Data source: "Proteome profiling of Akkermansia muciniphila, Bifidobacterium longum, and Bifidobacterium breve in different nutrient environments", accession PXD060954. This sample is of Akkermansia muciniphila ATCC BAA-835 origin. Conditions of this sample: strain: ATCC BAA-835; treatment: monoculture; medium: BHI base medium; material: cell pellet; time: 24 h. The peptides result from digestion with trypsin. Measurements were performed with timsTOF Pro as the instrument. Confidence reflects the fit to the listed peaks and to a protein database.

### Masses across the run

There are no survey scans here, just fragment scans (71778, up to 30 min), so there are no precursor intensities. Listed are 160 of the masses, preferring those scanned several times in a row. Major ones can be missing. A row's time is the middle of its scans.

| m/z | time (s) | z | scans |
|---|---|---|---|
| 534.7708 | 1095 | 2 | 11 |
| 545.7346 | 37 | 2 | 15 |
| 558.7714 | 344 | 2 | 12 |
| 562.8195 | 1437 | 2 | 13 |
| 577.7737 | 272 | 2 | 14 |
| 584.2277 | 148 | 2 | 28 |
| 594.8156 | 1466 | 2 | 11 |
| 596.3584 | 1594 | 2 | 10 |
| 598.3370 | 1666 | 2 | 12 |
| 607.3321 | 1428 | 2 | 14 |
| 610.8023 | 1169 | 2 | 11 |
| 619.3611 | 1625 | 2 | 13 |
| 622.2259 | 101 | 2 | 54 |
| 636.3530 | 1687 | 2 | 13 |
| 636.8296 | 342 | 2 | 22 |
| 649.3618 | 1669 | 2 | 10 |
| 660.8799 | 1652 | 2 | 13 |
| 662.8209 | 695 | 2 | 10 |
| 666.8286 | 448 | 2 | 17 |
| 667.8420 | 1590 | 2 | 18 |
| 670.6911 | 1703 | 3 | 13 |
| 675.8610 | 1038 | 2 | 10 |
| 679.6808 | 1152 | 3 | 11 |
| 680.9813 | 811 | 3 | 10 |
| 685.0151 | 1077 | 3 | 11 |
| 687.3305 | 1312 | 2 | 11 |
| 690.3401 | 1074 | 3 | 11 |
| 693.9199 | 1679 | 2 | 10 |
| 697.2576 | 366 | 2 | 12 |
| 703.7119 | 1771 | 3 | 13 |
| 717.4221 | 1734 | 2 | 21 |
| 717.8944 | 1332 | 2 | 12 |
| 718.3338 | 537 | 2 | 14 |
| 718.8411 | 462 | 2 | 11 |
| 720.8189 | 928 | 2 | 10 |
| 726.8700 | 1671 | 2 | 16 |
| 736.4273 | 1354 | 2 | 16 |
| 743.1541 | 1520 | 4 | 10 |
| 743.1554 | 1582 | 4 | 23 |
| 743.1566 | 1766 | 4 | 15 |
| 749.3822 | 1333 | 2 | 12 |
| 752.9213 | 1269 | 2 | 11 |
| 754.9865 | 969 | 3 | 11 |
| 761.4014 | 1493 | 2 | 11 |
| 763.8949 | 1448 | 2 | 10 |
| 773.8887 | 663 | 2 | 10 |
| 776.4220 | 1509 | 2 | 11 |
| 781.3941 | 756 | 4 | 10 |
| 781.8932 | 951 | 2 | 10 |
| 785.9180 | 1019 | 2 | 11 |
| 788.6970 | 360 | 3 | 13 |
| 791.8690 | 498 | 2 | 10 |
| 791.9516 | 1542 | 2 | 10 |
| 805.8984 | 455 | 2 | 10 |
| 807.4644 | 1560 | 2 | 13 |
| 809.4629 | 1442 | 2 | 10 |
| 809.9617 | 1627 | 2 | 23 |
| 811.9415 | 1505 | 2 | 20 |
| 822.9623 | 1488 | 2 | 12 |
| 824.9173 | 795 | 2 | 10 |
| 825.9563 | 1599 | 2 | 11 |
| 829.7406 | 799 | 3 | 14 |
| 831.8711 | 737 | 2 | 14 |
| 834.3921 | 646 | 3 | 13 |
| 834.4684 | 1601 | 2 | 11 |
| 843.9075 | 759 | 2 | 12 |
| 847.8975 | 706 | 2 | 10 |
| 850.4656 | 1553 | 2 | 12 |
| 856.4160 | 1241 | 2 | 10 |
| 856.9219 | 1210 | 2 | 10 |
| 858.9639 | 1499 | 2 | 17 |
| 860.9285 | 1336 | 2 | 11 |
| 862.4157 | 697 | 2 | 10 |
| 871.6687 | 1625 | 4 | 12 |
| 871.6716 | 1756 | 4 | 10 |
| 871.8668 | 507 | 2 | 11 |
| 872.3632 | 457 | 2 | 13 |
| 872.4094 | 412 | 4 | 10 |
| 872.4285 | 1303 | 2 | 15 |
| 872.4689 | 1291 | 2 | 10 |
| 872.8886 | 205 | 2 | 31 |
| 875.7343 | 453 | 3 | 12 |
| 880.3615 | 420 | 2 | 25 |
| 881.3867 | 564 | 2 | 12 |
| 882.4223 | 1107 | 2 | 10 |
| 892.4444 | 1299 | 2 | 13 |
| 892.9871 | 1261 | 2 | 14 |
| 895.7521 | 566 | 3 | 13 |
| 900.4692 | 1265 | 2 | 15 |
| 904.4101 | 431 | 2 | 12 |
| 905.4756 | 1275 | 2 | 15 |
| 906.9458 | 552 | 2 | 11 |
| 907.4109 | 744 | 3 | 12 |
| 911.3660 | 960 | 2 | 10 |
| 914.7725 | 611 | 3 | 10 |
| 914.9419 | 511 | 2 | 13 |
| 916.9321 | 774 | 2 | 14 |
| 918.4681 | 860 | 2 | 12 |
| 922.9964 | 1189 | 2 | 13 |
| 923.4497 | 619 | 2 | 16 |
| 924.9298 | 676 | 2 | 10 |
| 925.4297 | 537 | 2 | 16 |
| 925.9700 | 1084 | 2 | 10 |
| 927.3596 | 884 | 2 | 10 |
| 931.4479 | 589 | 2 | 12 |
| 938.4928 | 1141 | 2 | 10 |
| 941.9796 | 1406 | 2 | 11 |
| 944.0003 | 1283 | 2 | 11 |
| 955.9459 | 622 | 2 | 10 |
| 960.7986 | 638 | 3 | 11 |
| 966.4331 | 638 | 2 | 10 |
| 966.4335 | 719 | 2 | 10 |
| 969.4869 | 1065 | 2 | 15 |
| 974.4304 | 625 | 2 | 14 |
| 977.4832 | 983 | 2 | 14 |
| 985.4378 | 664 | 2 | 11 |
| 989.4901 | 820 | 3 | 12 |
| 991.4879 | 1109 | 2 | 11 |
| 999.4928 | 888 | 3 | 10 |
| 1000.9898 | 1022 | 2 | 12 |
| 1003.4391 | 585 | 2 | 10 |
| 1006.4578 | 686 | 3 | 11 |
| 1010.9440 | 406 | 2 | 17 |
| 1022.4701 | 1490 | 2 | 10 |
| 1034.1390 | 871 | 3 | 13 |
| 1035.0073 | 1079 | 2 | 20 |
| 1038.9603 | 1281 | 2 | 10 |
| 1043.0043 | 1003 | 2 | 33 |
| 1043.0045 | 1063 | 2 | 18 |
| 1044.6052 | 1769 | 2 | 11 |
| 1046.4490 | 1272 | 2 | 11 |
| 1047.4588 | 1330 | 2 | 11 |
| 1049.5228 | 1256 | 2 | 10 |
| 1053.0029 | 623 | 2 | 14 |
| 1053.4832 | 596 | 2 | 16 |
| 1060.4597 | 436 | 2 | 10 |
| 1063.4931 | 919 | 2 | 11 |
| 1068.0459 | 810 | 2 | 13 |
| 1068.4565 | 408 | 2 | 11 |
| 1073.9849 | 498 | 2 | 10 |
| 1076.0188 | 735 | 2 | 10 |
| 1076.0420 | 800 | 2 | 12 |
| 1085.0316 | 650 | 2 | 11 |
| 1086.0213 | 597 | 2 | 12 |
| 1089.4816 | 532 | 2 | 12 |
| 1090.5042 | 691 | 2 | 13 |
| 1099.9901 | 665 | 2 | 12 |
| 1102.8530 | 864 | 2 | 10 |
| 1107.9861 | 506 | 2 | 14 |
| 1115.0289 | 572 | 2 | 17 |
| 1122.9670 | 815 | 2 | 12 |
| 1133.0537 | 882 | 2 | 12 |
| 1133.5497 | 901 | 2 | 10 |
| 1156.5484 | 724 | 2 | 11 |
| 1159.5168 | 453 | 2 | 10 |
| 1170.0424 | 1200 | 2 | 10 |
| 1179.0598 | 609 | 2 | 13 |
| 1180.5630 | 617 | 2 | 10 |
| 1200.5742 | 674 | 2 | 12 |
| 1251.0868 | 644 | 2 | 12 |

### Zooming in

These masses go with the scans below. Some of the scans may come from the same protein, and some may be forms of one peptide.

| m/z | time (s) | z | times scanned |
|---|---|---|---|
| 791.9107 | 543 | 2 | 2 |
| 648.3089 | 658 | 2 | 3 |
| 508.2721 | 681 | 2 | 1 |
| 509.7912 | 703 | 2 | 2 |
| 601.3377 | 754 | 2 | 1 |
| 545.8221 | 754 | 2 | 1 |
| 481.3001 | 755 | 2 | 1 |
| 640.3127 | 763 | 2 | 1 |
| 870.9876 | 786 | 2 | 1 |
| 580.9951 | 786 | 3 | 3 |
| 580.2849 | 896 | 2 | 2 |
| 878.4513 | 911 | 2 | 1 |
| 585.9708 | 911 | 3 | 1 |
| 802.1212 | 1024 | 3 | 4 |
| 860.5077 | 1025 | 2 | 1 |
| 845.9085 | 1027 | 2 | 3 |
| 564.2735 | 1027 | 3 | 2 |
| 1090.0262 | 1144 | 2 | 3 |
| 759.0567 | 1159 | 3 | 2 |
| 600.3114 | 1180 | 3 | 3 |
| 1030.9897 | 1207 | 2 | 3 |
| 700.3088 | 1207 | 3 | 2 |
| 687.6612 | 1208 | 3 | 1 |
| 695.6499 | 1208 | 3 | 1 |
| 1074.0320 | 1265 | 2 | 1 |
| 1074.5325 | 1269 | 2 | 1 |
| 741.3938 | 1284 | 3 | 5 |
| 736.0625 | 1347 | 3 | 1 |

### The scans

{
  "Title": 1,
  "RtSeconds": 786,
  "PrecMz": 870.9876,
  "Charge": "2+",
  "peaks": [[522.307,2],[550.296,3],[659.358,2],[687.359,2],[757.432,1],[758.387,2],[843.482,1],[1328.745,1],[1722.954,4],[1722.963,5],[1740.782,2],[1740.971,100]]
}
Peptide candidates:
#1 EVLAHHAIPAGANLTVK, 0.90
From: DNA-directed RNA polymerase subunit beta' (rpoC, B2UQY1)
Ions assigned: p at 1740.971; b5 at 550.296; b6 at 687.359; b7 at 758.387; a6 at 659.358; a5 at 522.307; y13 at 1328.745

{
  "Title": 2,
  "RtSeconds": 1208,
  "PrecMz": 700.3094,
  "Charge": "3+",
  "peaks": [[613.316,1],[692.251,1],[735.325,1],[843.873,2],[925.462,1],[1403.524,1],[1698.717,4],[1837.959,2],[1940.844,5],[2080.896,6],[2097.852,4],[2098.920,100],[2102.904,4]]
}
Peptide candidates: not identified

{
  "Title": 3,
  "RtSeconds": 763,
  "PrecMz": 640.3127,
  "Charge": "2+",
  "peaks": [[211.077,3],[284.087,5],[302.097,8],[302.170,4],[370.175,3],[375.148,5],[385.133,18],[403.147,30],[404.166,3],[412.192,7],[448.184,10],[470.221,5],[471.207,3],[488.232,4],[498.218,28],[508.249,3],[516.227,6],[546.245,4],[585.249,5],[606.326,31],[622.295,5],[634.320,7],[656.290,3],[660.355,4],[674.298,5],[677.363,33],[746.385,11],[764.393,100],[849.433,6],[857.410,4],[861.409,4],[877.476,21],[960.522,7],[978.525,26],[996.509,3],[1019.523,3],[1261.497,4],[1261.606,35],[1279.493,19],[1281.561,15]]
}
Peptide candidates:
#1 DGETISAGTMVAK, 0.90
From: DNA-directed RNA polymerase subunit beta' (rpoC, B2UQY1)
Ions assigned: y8 at 764.393; y7 at 677.363; y6 at 606.326; b4 at 403.147; b5-H2O at 498.218; y10 at 978.525; y9 at 877.476; b4-H2O at 385.133; y8-H2O at 746.385; b3 at 302.097; y10-H2O at 960.522; b5 at 516.227; b3-H2O at 284.087; a4 at 375.148; b7 at 674.298; b6-H2O at 585.249; TIS internal at 302.170; a5 at 488.232; b7-H2O at 656.290

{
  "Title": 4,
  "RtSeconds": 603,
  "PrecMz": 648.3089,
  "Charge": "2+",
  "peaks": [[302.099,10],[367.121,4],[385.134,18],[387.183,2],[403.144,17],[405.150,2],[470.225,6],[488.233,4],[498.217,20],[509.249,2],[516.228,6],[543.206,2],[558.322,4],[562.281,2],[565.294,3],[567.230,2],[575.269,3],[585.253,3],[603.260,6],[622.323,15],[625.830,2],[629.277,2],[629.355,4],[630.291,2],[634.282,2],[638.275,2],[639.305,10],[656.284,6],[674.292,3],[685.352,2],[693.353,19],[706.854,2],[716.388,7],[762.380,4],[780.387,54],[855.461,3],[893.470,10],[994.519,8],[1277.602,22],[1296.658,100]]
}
Compared with scan 3, this peptide measures about 15.99 Da heavier. Shared peaks include that scan's b3, b4, b5 and b7. Moved by the same mass: scan 3's y6 to 622.323, y7 to 693.353, y8 to 780.387, y9 to 893.470, y10 to 994.519.
Peptide candidates:
#1 DGETISAGTM(ox)VAK, 0.99
From: DNA-directed RNA polymerase subunit beta' (rpoC, B2UQY1)
Ions assigned: y8 at 780.387; b5-H2O at 498.217; y7 at 693.353; b4-H2O at 385.134; b4 at 403.144; y6 at 622.323; b3 at 302.099; p-H2O++ at 639.305; y9 at 893.470; y10 at 994.519; y8-CH4SO at 716.388; b7-H2O at 656.284; b5 at 516.228; b6 at 603.260; a5 at 488.233; y6-CH4SO at 558.322; y7-CH4SO at 629.355; y8-H2O at 762.380; y5 at 565.294; b7 at 674.292; b6-H2O at 585.253; y11++ at 562.281

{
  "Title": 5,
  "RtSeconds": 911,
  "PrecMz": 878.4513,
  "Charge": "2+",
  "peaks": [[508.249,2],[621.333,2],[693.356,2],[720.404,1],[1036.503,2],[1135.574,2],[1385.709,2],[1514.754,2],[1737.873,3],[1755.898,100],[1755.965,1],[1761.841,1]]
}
Peptide candidates:
#1 LQEHLVNEVQEVYR, 0.90
From: DNA-directed RNA polymerase subunit beta' (rpoC, B2UQY1)
Ions assigned: p at 1755.898; y11 at 1385.709; b5 at 621.333; y12 at 1514.754; y9 at 1135.574; y11++ at 693.356; b4 at 508.249; y8 at 1036.503; b6 at 720.404

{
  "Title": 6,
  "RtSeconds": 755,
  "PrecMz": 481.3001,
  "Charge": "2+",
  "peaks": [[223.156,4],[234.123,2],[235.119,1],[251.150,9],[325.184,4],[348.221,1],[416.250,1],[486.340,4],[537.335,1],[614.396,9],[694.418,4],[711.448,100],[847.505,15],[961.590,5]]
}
Peptide candidates:
#1 LHPQVVIR, 0.80
From: DNA-directed RNA polymerase subunit beta' (rpoC, B2UQY1), if the peptide is right
Ions assigned: y6 at 711.448; b2 at 251.150; y5 at 614.396; p at 961.590; a2 at 223.156; y4 at 486.340; PQV internal at 325.184; y6-NH3 at 694.418; HP internal at 235.119; y7-NH3++ at 416.250

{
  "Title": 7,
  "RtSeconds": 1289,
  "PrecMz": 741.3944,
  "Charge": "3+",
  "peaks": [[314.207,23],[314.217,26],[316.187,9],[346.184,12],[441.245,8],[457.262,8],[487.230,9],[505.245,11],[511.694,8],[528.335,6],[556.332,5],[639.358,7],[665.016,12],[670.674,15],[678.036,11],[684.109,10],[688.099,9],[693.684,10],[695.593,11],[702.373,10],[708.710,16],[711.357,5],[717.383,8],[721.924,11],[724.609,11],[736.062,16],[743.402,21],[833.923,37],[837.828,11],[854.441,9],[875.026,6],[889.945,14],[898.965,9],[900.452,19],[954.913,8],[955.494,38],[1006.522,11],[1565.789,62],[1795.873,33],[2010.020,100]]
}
Peptide candidates:
#1 VITIETPTGELVDHLVPM(ox)NK, 0.90
From: DNA-directed RNA polymerase subunit beta' (rpoC, B2UQY1)
Ions assigned: y18 at 2010.020; y14 at 1565.789; y15++ at 833.923; y16 at 1795.873; b3 at 314.207; y18+++ at 670.674; y16-NH3++ at 889.945; y4 at 505.245; y7 at 854.441; y4-H2O at 487.230; ITIE internal at 457.262; y4-CH4SO at 441.245; y6 at 717.383; b6-H2O at 639.358; a5 at 528.335; b5 at 556.332

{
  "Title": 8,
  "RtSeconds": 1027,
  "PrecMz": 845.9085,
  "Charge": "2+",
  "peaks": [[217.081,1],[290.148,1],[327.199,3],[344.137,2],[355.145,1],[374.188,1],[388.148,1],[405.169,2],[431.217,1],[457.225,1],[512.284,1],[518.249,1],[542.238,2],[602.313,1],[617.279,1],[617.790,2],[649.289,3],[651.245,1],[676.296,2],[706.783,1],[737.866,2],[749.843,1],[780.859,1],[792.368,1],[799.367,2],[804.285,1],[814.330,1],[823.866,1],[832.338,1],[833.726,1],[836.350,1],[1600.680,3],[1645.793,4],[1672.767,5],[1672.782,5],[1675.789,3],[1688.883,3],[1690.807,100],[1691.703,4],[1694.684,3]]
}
Peptide candidates:
#1 TDTLEGFKENVIMGH, 0.70
From: DNA-directed RNA polymerase subunit beta' (rpoC, B2UQY1), if the peptide is right
Ions assigned: p at 1690.807; y3 at 344.137; y7 at 799.367; y13++ at 737.866; b5-H2O at 542.238; b11++ at 617.790; b2 at 217.081; b4 at 431.217; b6 at 617.279; y4 at 457.225

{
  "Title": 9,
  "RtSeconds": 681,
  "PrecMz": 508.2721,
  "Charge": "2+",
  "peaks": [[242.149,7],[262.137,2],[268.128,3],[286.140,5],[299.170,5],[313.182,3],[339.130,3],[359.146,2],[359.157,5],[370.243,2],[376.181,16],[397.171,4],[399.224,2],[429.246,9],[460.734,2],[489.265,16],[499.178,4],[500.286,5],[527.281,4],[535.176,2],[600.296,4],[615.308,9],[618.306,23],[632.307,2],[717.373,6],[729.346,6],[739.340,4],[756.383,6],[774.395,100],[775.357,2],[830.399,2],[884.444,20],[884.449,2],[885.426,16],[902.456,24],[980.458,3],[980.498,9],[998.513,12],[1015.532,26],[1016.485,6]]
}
Peptide candidates:
#1 LQGVEINDK, 0.99
From: DNA-directed RNA polymerase subunit beta' (rpoC, B2UQY1)
Ions assigned: y7 at 774.395; p at 1015.532; y8 at 902.456; y5 at 618.306; y3 at 376.181; y4 at 489.265; y8-NH3 at 885.426; b2 at 242.149; y7-H2O at 756.383; y6 at 717.373; b3 at 299.170; y3-NH3 at 359.157; GVE internal at 286.140; y5-H2O at 600.296; b5 at 527.281; GVE-H2O internal at 268.128; GVEI internal at 399.224; y2 at 262.137; y8-H2O at 884.449

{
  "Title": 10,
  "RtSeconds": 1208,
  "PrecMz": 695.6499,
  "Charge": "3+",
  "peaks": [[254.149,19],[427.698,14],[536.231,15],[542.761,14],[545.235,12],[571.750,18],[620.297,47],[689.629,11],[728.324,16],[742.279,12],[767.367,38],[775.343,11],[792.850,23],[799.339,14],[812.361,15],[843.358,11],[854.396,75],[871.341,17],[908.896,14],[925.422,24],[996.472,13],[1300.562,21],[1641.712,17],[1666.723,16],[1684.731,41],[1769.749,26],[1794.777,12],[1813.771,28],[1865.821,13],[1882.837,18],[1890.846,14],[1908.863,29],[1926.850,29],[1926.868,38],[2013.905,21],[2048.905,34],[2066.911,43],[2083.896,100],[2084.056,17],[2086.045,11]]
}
Peptide candidates:
#1 ASLETESFISAASFQDTTR plus an aluminium ion in place of three protons (+23.958 Da), site not determined, 0.90
From: DNA-directed RNA polymerase subunit beta' (rpoC, B2UQY1)
Ions assigned: y7 at 854.396; y5 at 620.297; y15 at 1684.731; y6 at 767.367; y17 at 1926.868; y17-H2O at 1908.863; y16 at 1813.771; y8 at 925.422; b13-H2O at 1300.562; y18 at 2013.905; b3-H2O at 254.149; b8-H2O at 871.341; y15-H2O at 1666.723; y7++ at 427.698; y9 at 996.472; b7 at 742.279

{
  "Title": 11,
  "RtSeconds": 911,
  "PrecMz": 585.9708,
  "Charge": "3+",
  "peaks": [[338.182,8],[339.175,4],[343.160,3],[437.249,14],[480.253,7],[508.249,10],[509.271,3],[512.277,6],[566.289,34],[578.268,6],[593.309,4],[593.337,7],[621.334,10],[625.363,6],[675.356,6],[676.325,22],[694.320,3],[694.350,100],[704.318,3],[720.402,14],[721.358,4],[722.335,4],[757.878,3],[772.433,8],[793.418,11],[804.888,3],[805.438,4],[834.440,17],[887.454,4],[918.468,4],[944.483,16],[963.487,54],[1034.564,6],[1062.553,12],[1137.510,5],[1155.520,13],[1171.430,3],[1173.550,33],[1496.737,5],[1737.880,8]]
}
The same neutral mass as scan 5, in a different charge state and at about the same time. Recurring here: that scan's b4, b5 and b6.
Peptide candidates:
#1 LQEHLVNEVQEVYR, 0.99
From: DNA-directed RNA polymerase subunit beta' (rpoC, B2UQY1)
Ions assigned: y5 at 694.350; b8 at 963.487; y4 at 566.289; b7 at 834.440; y3 at 437.249; b6 at 720.402; b9 at 1062.553; y6 at 793.418; b5 at 621.334; b4 at 508.249; y2 at 338.182; a4 at 480.253; a5 at 593.337; a9 at 1034.564; y12-H2O at 1496.737; y12++ at 757.878; VNE internal at 343.160

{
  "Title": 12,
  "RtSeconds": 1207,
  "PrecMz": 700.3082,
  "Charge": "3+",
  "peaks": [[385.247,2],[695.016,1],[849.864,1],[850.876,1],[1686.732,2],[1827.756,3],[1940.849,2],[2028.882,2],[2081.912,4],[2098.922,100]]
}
Peptide candidates:
#1 ASLETESFISAASFQDTTR with a calcium ion in place of two protons (+37.947 Da); the site is not settled, 0.40
From: DNA-directed RNA polymerase subunit beta' (rpoC, B2UQY1), if the peptide is right
Ions assigned: p at 2098.922; y16 at 1827.756; y17 at 1940.849; y15++ at 849.864

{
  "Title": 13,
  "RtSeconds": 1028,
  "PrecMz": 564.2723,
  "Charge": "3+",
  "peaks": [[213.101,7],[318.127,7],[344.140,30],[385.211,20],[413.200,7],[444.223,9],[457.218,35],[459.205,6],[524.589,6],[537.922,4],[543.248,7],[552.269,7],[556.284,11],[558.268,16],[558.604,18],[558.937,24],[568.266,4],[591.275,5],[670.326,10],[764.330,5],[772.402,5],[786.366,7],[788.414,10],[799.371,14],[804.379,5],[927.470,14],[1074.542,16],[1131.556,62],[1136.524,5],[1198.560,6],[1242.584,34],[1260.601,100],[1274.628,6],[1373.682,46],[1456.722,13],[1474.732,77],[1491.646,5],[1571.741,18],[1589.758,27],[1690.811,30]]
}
Peptide candidates:
#1 TDTLEGFKENVIMGH, 0.99
From: DNA-directed RNA polymerase subunit beta' (rpoC, B2UQY1)
Ions assigned: y11 at 1260.601; y13 at 1474.732; y10 at 1131.556; y12 at 1373.682; y4 at 457.218; y11-H2O at 1242.584; y3 at 344.140; p at 1690.811; y14 at 1589.758; p-NH3+++ iso1 at 558.937; y14-H2O at 1571.741; p-NH3+++ at 558.604; y9 at 1074.542; p-H2O+++ at 558.268; y7 at 799.371; y8 at 927.470; y13-H2O at 1456.722; y5 at 556.284; y6 at 670.326; y2 at 213.101; b3 at 318.127; y14-H2O++ at 786.366; b4-H2O at 413.200; DTLE internal at 459.205; b10++ at 568.266

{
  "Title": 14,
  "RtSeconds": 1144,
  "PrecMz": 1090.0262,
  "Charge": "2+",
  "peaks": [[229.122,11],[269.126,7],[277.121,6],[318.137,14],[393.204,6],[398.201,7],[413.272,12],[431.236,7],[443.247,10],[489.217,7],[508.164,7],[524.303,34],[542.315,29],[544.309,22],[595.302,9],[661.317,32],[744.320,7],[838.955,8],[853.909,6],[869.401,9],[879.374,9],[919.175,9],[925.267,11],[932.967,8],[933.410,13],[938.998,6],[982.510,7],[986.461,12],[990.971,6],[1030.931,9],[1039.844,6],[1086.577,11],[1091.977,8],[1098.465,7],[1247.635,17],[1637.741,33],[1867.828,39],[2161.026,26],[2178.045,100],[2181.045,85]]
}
Peptide candidates:
#1 VVITEPGNTEFLW(diox)GDQVDK, 0.40
From: DNA-directed RNA polymerase subunit beta' (rpoC, B2UQY1), if the peptide is right
Ions assigned: y16 at 1867.828; b5-H2O at 524.303; y14 at 1637.741; y6 at 661.317; b5 at 542.315; b4 at 413.272; VITE internal at 443.247; y7 at 879.374; PGN internal at 269.126; y17++ at 990.971

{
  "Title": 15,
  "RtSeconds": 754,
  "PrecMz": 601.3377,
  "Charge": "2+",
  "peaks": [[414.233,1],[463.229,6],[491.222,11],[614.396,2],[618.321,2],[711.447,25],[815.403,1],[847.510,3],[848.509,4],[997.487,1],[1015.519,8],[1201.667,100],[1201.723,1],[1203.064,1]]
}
Peptide candidates:
#1 (pyro)-QELHPQVVIR, 0.90
From: DNA-directed RNA polymerase subunit beta' (rpoC, B2UQY1)
Ions assigned: p at 1201.667; y6 at 711.447; b4 at 491.222; a4 at 463.229; y7 at 848.509; y5 at 614.396; b7 at 815.403

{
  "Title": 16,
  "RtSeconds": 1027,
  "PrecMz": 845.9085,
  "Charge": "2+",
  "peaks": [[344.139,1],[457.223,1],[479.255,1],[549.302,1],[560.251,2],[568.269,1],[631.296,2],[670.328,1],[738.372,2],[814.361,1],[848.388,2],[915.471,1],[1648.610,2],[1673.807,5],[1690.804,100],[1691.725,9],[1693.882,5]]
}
Same neutral mass as scan 13, at another charge and at about the same time. Shared peaks include scan 13's b10++, y3, y4 and y6.
Peptide candidates:
#1 TDTLEGFKENVIMGH, 0.90
From: DNA-directed RNA polymerase subunit beta' (rpoC, B2UQY1)
Ions assigned: p at 1690.804; b5 at 560.251; y6 at 670.328; y3 at 344.139; b10++ at 568.269; y4 at 457.223

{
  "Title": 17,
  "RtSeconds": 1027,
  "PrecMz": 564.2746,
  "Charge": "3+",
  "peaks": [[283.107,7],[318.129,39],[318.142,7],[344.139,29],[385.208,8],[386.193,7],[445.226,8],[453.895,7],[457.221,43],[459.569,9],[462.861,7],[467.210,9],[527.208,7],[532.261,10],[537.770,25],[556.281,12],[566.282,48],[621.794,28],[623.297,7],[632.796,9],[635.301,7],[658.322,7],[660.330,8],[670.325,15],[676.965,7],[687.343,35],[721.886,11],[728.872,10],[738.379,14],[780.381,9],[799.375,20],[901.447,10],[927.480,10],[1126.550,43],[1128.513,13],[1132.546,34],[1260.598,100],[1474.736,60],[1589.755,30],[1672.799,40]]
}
The same neutral mass as scan 16, in a different charge state and at about the same time. Recurring here: that scan's y3, y4 and y6.
Peptide candidates:
#1 TDTLEGFKENVIMGH, 0.99
From: DNA-directed RNA polymerase subunit beta' (rpoC, B2UQY1)
Ions assigned: y11 at 1260.598; y13 at 1474.736; y10++ at 566.282; y4 at 457.221; b3 at 318.129; y12++ at 687.343; y14 at 1589.755; y3 at 344.139; y11-H2O++ at 621.794; y9++ at 537.770; y7 at 799.375; y6 at 670.325; y5 at 556.281; y8 at 927.480; y13-H2O++ at 728.872

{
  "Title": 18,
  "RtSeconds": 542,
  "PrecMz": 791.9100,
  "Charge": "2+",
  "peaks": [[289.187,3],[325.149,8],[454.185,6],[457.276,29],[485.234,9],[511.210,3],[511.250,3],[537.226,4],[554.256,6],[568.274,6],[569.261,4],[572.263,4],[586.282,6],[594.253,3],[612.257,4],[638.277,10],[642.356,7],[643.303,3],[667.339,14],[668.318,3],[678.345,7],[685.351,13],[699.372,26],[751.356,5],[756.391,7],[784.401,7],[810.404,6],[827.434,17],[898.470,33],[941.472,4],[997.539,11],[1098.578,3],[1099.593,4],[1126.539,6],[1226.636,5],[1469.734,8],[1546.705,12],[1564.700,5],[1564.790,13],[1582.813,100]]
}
Peptide candidates:
#1 INEQTVAQGGQPAAAK, 0.99
From: DNA-directed RNA polymerase subunit beta' (rpoC, B2UQY1)
Ions assigned: p at 1582.813; y10 at 898.470; y5 at 457.276; y8 at 699.372; y9 at 827.434; b6-H2O at 667.339; b6 at 685.351; y11 at 997.539; b4 at 485.234; y15 at 1469.734; y14++ at 678.345; b7 at 756.391; y7 at 642.356; b5-H2O at 568.274; y9-NH3 at 810.404; b5 at 586.282; b11 at 1126.539; y13 at 1226.636; b9 at 941.472; b5-NH3 at 569.261; y12 at 1098.578; y3 at 289.187; b6-NH3 at 668.318

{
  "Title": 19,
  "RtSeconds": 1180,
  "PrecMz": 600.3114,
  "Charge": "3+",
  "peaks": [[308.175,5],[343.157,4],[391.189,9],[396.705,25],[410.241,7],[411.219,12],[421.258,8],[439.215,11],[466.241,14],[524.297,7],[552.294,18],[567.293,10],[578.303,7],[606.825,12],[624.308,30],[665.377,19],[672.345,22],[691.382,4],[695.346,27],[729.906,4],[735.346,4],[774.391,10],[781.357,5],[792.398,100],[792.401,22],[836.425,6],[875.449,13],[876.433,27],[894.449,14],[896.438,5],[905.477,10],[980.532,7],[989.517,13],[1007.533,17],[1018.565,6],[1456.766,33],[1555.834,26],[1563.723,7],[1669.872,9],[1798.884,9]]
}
Peptide candidates:
#1 ENVIMGHLIPAGTGFSR, 0.99
From: DNA-directed RNA polymerase subunit beta' (rpoC, B2UQY1)
Ions assigned: y14 at 1456.766; y6 at 624.308; y7 at 695.346; b8-H2O at 876.433; y15 at 1555.834; y8++ at 396.705; y8 at 792.401; y13++ at 672.345; b9 at 1007.533; y4 at 466.241; b8 at 894.449; b9-H2O at 989.517; y12++ at 606.825; b4-NH3 at 439.215; y9 at 905.477; y5 at 567.293; y8-H2O at 774.391; b7++ at 391.189; y16 at 1669.872; GHLI internal at 421.258; y10 at 1018.565; b7 at 781.357; b3 at 343.157

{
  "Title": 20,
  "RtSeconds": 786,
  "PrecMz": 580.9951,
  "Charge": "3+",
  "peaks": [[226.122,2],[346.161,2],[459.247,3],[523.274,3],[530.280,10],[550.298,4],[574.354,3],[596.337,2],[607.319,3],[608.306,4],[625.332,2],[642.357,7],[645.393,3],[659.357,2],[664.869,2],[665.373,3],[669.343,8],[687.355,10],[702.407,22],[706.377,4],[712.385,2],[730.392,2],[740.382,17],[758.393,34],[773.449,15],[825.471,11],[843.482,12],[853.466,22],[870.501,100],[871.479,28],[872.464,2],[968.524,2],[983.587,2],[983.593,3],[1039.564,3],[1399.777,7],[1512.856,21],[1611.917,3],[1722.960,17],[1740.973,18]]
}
The same neutral mass as scan 1, at another charge and at about the same time. The peaks in common include scan 1's b5, b6 and b7.
Peptide candidates:
#1 EVLAHHAIPAGANLTVK, 0.99
From: DNA-directed RNA polymerase subunit beta' (rpoC, B2UQY1)
Ions assigned: y9 at 870.501; b7 at 758.393; b8 at 871.479; b8-H2O at 853.466; y7 at 702.407; y15 at 1512.856; p at 1740.973; b7-H2O at 740.382; y8 at 773.449; a8 at 843.482; b6 at 687.355; b6-H2O at 669.343; y14 at 1399.777; b5 at 550.298; b10 at 1039.564; y6 at 645.393; y5 at 574.354; y16 at 1611.917; y13++ iso1 at 665.373; LAHH internal at 459.247; a6 at 659.357; b9 at 968.524; y12++ at 596.337; y13++ at 664.869; AHH internal at 346.161; a7 at 730.392; y10 at 983.587

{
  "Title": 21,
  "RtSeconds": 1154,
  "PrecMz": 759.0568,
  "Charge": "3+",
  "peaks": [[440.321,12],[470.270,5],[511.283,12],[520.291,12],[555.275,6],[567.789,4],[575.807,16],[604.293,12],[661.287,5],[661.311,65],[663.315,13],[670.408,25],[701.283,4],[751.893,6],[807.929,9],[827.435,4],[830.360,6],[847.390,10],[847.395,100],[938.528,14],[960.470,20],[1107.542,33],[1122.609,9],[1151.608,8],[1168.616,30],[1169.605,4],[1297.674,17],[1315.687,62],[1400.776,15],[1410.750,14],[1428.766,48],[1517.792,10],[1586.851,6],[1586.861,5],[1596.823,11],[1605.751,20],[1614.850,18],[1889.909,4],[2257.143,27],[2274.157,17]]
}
Peptide candidates:
#1 KVVITEPGNTEFLWGDQVDK, 0.90
From: DNA-directed RNA polymerase subunit beta' (rpoC, B2UQY1)
Ions assigned: y7 at 847.395; y6 at 661.311; b12 at 1315.687; b13 at 1428.766; y9 at 1107.542; b11 at 1168.616; b6 at 670.408; y8 at 960.470; y14 at 1605.751; b14 at 1614.850; b12-H2O at 1297.674; b11-H2O++ at 575.807; a13 at 1400.776; b13-H2O at 1410.750; b9 at 938.528; y5 at 604.293; b10++ at 520.291; b10-H2O++ at 511.283; b4 at 440.321; b14-H2O at 1596.823; b14++ at 807.929; a14 at 1586.851; y7-NH3 at 830.360; b15-H2O++ at 827.435

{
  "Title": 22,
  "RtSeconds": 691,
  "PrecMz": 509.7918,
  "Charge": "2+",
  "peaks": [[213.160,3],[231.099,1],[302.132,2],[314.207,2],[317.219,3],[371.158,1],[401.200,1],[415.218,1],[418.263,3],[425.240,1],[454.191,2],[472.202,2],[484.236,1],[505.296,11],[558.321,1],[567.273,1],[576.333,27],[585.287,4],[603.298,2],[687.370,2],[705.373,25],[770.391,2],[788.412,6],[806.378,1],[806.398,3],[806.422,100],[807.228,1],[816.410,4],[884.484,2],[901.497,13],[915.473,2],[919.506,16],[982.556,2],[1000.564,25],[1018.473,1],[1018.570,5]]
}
Peptide candidates:
#1 VLTEASTLGK, 0.99
From: DNA-directed RNA polymerase subunit beta' (rpoC, B2UQY1)
Ions assigned: y8 at 806.422; y6 at 576.333; y7 at 705.373; y9 at 919.506; y9-H2O at 901.497; y5 at 505.296; y8-H2O at 788.412; p at 1018.570; y4 at 418.263; y3 at 317.219; b2 at 213.160; y7-H2O at 687.370; b3 at 314.207; TEA internal at 302.132; TE internal at 231.099; LTEA internal at 415.218; b4-H2O at 425.240; y6-H2O at 558.321

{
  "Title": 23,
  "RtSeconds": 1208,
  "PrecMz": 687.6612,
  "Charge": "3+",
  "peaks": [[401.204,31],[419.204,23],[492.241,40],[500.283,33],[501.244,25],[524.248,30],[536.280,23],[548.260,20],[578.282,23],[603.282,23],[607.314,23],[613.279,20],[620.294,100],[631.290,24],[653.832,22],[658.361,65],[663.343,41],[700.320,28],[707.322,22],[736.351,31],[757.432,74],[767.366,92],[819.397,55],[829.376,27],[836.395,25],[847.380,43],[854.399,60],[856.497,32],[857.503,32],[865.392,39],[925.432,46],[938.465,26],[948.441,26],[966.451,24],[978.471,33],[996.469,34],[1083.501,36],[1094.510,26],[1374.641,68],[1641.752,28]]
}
Against scan 10, the neutral mass is about 23.97 Da lighter. Shared peaks include that scan's y5, y6, y7, y8 and y9.
Peptide candidates:
#1 ASLETESFISAASFQDTTR, 0.99
From: DNA-directed RNA polymerase subunit beta' (rpoC, B2UQY1)
Ions assigned: y5 at 620.294; y6 at 767.366; y7 at 854.399; y8 at 925.432; b8-H2O at 847.380; y4 at 492.241; b8 at 865.392; y10 at 1083.501; y9 at 996.469; b9 at 978.471; b4 at 401.204; b7-H2O at 700.320; y7-H2O at 836.395; b6 at 631.290; y13-NH3++ at 707.322; b6-H2O at 613.279
Probably co-isolated: HDAIVAETEQLVVNNAALR/3 at m/z 688.37, with b5 at 536.280; b6 at 607.314; y6 at 658.361; y7 at 757.432; y8 at 856.497; b9 at 966.451; b10 at 1094.510

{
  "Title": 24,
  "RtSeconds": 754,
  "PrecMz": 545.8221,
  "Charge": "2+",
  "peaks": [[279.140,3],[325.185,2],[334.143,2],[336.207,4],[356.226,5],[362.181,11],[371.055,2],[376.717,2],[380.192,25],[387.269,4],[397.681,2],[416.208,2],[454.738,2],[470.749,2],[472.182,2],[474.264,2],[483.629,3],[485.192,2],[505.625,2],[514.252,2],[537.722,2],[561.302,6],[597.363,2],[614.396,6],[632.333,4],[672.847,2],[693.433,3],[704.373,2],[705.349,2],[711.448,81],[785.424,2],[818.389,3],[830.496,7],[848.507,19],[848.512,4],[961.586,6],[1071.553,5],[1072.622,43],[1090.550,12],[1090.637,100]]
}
Relative to scan 15, this peptide measures about 111.03 Da lighter. Recurring here: scan 15's y5, y6 and y7. Shifted by that mass: that scan's b4 to 380.192 (b3 here), b7 to 704.373 (b6 here).
Peptide candidates:
#1 ELHPQVVIR, 0.99
From: DNA-directed RNA polymerase subunit beta' (rpoC, B2UQY1)
Ions assigned: p at 1090.637; y6 at 711.448; b3 at 380.192; b3-H2O at 362.181; y8 at 961.586; y5 at 614.396; y6++ at 356.226; y7 at 848.512; y3 at 387.269; y5-NH3 at 597.363; b6 at 704.373; PQV internal at 325.185; b7-H2O at 785.424

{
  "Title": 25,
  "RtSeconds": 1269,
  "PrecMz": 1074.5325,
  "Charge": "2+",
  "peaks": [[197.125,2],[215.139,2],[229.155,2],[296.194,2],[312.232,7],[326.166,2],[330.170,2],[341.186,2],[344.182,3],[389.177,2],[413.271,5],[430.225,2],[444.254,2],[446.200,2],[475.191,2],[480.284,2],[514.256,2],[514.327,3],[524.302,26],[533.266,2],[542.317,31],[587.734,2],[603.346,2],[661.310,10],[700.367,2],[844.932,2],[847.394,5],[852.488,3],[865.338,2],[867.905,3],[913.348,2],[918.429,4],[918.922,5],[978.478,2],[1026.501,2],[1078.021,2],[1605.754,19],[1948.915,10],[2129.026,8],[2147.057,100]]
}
Peptide candidates:
#1 VVITEPGNTEFLWGDQVDK as its M+1 isotope, 0.90
From: DNA-directed RNA polymerase subunit beta' (rpoC, B2UQY1)
Ions assigned: p at 2147.057; b5 at 542.317; b5-H2O at 524.302; y14 at 1605.754; y6 at 661.310; y17 at 1948.915; b3 at 312.232; b4 at 413.271; y7 at 847.394; y16++ at 918.429; y15++ at 867.905; a5 at 514.327; y3-NH3 at 344.182; IT internal at 215.139

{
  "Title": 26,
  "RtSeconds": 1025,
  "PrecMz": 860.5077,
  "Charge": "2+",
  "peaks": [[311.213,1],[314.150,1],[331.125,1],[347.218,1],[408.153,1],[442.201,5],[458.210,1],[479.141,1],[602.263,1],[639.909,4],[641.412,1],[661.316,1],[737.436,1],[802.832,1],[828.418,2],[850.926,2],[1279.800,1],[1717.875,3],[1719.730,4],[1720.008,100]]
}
Peptide candidates:
#1 AQGGQPAAAKPVLLGITK, 0.45
From: DNA-directed RNA polymerase subunit beta' (rpoC, B2UQY1), if the peptide is right
Ions assigned: p at 1720.008; b5 at 442.201; y13++ at 639.909; b4 at 314.150

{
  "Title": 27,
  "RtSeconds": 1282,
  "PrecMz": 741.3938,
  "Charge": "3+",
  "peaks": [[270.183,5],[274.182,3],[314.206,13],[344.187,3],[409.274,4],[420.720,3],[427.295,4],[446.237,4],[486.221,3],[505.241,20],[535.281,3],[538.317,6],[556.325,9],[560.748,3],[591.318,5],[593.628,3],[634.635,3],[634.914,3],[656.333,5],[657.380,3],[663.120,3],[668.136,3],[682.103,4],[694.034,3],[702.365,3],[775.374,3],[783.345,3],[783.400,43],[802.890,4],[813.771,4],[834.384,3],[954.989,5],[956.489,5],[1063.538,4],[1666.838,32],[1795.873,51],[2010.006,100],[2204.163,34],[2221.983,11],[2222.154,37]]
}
The same precursor as scan 7 and at about the same time. Recurring here: that scan's b3, b5, y4, y16 and y18.
Peptide candidates:
#1 VITIETPTGELVDHLVPM(ox)NK, 0.90
From: DNA-directed RNA polymerase subunit beta' (rpoC, B2UQY1)
Ions assigned: y18 at 2010.006; y16 at 1795.873; y14++ at 783.400; p at 2222.154; y15 at 1666.838; y4 at 505.241; b3 at 314.206; b5 at 556.325; b5-H2O at 538.317; y10++ at 591.318; y17++ at 954.989; b4-H2O at 409.274; b6 at 657.380

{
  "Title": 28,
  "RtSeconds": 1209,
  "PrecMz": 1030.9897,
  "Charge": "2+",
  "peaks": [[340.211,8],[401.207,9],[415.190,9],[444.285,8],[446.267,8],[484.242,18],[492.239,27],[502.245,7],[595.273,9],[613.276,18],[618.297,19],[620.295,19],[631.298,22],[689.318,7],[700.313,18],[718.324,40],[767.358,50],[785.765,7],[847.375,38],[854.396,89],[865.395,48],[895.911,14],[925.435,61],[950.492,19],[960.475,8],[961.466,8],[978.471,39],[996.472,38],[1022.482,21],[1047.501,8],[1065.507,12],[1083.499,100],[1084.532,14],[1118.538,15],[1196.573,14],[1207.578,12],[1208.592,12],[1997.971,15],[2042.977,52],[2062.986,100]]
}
Same neutral mass as scan 23, at another charge and at about the same time. Shared peaks include that scan's b9, y4, y5, y6, y7, y8, y9 and y10.
Peptide candidates:
#1 ASLETESFISAASFQDTTR, 0.99
From: DNA-directed RNA polymerase subunit beta' (rpoC, B2UQY1)
Ions assigned: y10 at 1083.499; y7 at 854.396; y8 at 925.435; y6 at 767.358; b8 at 865.395; b7 at 718.324; b9 at 978.471; b8-H2O at 847.375; y9 at 996.472; y4 at 492.239; b6 at 631.298; p-NH3++ at 1022.482; y5 at 620.295; b7-H2O at 700.313; b6-H2O at 613.276; b5-H2O at 484.242; b11-H2O at 1118.538; y11 at 1196.573; b10 at 1065.507; b12 iso1 at 1208.592; b12 at 1207.578; b4 at 401.207; b9-H2O at 960.475; b10-H2O at 1047.501; b5 at 502.245

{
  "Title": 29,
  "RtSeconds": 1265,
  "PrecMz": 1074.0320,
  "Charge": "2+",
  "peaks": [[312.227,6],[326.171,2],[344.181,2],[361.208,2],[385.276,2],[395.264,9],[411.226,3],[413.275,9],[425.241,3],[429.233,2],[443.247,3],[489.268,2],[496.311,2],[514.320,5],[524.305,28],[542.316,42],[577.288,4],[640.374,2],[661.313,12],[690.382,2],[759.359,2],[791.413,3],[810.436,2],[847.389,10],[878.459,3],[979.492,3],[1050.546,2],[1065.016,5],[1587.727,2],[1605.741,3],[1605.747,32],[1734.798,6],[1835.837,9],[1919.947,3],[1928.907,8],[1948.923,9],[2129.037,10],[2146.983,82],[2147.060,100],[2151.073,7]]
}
Against scan 21, this peptide measures about 128.10 Da lighter. The peaks in common include scan 21's y6, y7 and y14. Moved by the same mass: scan 21's b4 to 312.227 (b3 here), b6 to 542.316 (b5 here), b9 to 810.436 (b8 here).
Peptide candidates:
#1 VVITEPGNTEFLWGDQVDK, 0.99
From: DNA-directed RNA polymerase subunit beta' (rpoC, B2UQY1)
Ions assigned: p at 2147.060; b5 at 542.316; y14 at 1605.747; b5-H2O at 524.305; y6 at 661.313; y7 at 847.389; y16 at 1835.837; y17 at 1948.923; b4 at 413.275; b4-H2O at 395.264; y15 at 1734.798; b3 at 312.227; a5 at 514.320; p-H2O++ at 1065.016; VITE internal at 443.247; y3-NH3 at 344.181; y3 at 361.208; y14-H2O at 1587.727; b8 at 810.436; y4 at 489.268

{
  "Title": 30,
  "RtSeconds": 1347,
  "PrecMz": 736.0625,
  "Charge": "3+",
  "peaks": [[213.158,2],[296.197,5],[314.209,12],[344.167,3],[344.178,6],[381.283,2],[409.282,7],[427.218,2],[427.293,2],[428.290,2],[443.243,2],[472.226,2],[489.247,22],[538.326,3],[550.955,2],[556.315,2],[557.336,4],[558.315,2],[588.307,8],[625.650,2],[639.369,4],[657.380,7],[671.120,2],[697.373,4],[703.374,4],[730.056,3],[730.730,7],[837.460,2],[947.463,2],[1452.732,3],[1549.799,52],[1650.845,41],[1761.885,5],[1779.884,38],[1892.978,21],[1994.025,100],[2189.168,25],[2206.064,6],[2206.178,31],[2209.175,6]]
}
Compared with scan 27, the neutral mass is about 15.99 Da lighter. Recurring here: that scan's b3 and b6. Moved by the same mass: that scan's y4 to 489.247, y15 to 1650.845, y16 to 1779.884, y18 to 1994.025.
Peptide candidates:
#1 VITIETPTGELVDHLVPMNK, 0.90
From: DNA-directed RNA polymerase subunit beta' (rpoC, B2UQY1)
Ions assigned: y18 at 1994.025; y14 at 1549.799; y15 at 1650.845; y16 at 1779.884; p at 2206.178; y4 at 489.247; y17 at 1892.978; b3 at 314.209; y5 at 588.307; b6 at 657.380; b4-H2O at 409.282; TIE internal at 344.178; b3-H2O at 296.197; y16-H2O at 1761.885; b6-H2O at 639.369; y13 at 1452.732; p-H2O+++ at 730.056; b5-H2O at 538.326; b4 at 427.293; y4-NH3 at 472.226; b8-H2O at 837.460; b2 at 213.158

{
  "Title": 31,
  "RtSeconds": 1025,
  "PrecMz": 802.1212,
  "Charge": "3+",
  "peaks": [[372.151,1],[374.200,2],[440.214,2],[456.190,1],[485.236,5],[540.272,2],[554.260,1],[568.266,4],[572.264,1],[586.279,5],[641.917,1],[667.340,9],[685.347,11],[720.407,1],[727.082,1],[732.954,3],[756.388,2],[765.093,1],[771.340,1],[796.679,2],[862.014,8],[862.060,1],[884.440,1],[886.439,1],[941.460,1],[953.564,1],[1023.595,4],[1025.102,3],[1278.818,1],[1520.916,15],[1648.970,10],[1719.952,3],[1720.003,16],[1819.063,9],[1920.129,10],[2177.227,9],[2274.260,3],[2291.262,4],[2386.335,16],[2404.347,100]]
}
Against scan 18, the neutral mass is about 821.54 Da heavier. Recurring here: that scan's b4, b5, b6, b7 and b9. Moved by the same mass: that scan's y5 to 1278.818 (y13 here), y8 to 1520.916 (y16 here), y9 to 1648.970 (y17 here), y10 to 1720.003 (y18 here), y11 to 1819.063 (y19 here).
Peptide candidates:
#1 INEQTVAQGGQPAAAKPVLLGITK, 0.90
From: DNA-directed RNA polymerase subunit beta' (rpoC, B2UQY1)
Ions assigned: p at 2404.347; y18 at 1720.003; y16 at 1520.916; b6 at 685.347; y20 at 1920.129; y17 at 1648.970; y22 at 2177.227; y19 at 1819.063; b6-H2O at 667.340; b5 at 586.279; b4 at 485.236; b5-H2O at 568.266; y23 at 2291.262; y23-NH3 at 2274.260; b7 at 756.388; b8 at 884.440; NEQ internal at 372.151; b9 at 941.460; y13 at 1278.818

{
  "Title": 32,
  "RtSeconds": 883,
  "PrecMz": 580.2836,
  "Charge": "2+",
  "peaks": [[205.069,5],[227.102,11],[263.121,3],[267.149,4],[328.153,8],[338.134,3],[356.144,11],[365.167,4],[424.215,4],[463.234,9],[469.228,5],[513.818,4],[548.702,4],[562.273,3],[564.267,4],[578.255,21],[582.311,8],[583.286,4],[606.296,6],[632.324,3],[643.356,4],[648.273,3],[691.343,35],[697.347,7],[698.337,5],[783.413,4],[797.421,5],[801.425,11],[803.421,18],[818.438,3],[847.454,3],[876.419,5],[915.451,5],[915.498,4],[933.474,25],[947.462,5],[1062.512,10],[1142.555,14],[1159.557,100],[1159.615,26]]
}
Peptide candidates:
#1 PEEILDVC(cam)GK, 0.99
From: DNA-directed RNA polymerase subunit beta' (rpoC, B2UQY1)
Ions assigned: p at 1159.557; y6 at 691.343; y8 at 933.474; y5 at 578.255; b2 at 227.102; b3 at 356.144; y9 at 1062.512; y4 at 463.234; a3 at 328.153; b5 at 582.311; b6 at 697.347; b4 at 469.228; y8-H2O at 915.451; b3-H2O at 338.134

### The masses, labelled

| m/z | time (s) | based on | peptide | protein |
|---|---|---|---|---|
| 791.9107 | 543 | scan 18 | INEQTVAQGGQPAAAK | rpoC |
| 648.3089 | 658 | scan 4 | DGETISAGTM(ox)VAK | rpoC |
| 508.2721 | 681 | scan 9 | LQGVEINDK | rpoC |
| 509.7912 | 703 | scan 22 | VLTEASTLGK | rpoC |
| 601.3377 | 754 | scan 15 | (pyro)-QELHPQVVIR | rpoC |
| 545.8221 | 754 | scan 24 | ELHPQVVIR | rpoC |
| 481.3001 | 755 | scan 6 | LHPQVVIR (uncertain) | rpoC, if the peptide is right |
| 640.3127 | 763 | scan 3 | DGETISAGTMVAK | rpoC |
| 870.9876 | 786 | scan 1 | EVLAHHAIPAGANLTVK | rpoC |
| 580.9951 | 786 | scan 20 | EVLAHHAIPAGANLTVK | rpoC |
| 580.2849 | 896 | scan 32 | PEEILDVC(cam)GK | rpoC |
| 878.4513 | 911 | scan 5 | LQEHLVNEVQEVYR | rpoC |
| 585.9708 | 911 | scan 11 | LQEHLVNEVQEVYR | rpoC |
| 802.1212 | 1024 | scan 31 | INEQTVAQGGQPAAAKPVLLGITK | rpoC |
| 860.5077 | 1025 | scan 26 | AQGGQPAAAKPVLLGITK (only a guess) | rpoC, if the peptide is right |
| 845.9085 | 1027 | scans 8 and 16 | TDTLEGFKENVIMGH | rpoC |
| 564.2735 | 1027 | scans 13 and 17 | TDTLEGFKENVIMGH | rpoC |
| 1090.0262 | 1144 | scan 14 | VVITEPGNTEFLW(diox)GDQVDK (only a guess) | rpoC, if the peptide is right |
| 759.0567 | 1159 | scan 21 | KVVITEPGNTEFLWGDQVDK | rpoC |
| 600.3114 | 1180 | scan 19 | ENVIMGHLIPAGTGFSR | rpoC |
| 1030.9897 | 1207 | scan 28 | ASLETESFISAASFQDTTR | rpoC |
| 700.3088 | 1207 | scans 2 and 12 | ASLETESFISAASFQDTTR and a calcium ion in place of two protons (+37.947 Da), position not fixed by the fragments (only a guess) | rpoC, if the peptide is right |
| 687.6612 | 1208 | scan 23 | ASLETESFISAASFQDTTR | rpoC |
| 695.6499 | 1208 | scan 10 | ASLETESFISAASFQDTTR, carrying an aluminium ion in place of three protons (+23.958 Da) at an undetermined site | rpoC |
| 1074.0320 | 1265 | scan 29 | VVITEPGNTEFLWGDQVDK | rpoC |
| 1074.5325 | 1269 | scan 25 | VVITEPGNTEFLWGDQVDK as its M+1 isotope | rpoC |
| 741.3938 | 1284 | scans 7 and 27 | VITIETPTGELVDHLVPM(ox)NK | rpoC |
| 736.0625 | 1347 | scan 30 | VITIETPTGELVDHLVPMNK | rpoC |

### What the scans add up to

- Scans 1, 3, 4, 5, 7, 9, 10, 11, 13, 15, 16, 17, 18, 19, 20, 21, 22, 23, 24, 25, 27, 28, 29, 30, 31 and 32: 16 peptides of DNA-directed RNA polymerase subunit beta' (rpoC, B2UQY1). These scans cover residues 1069-1078, 1084-1113, 1166-1185, 1208-1217, 1220-1242, 1254-1273 and 1279-1356 of its 1398 residues. Scans 6, 8, 12, 14 and 26 may belong here too.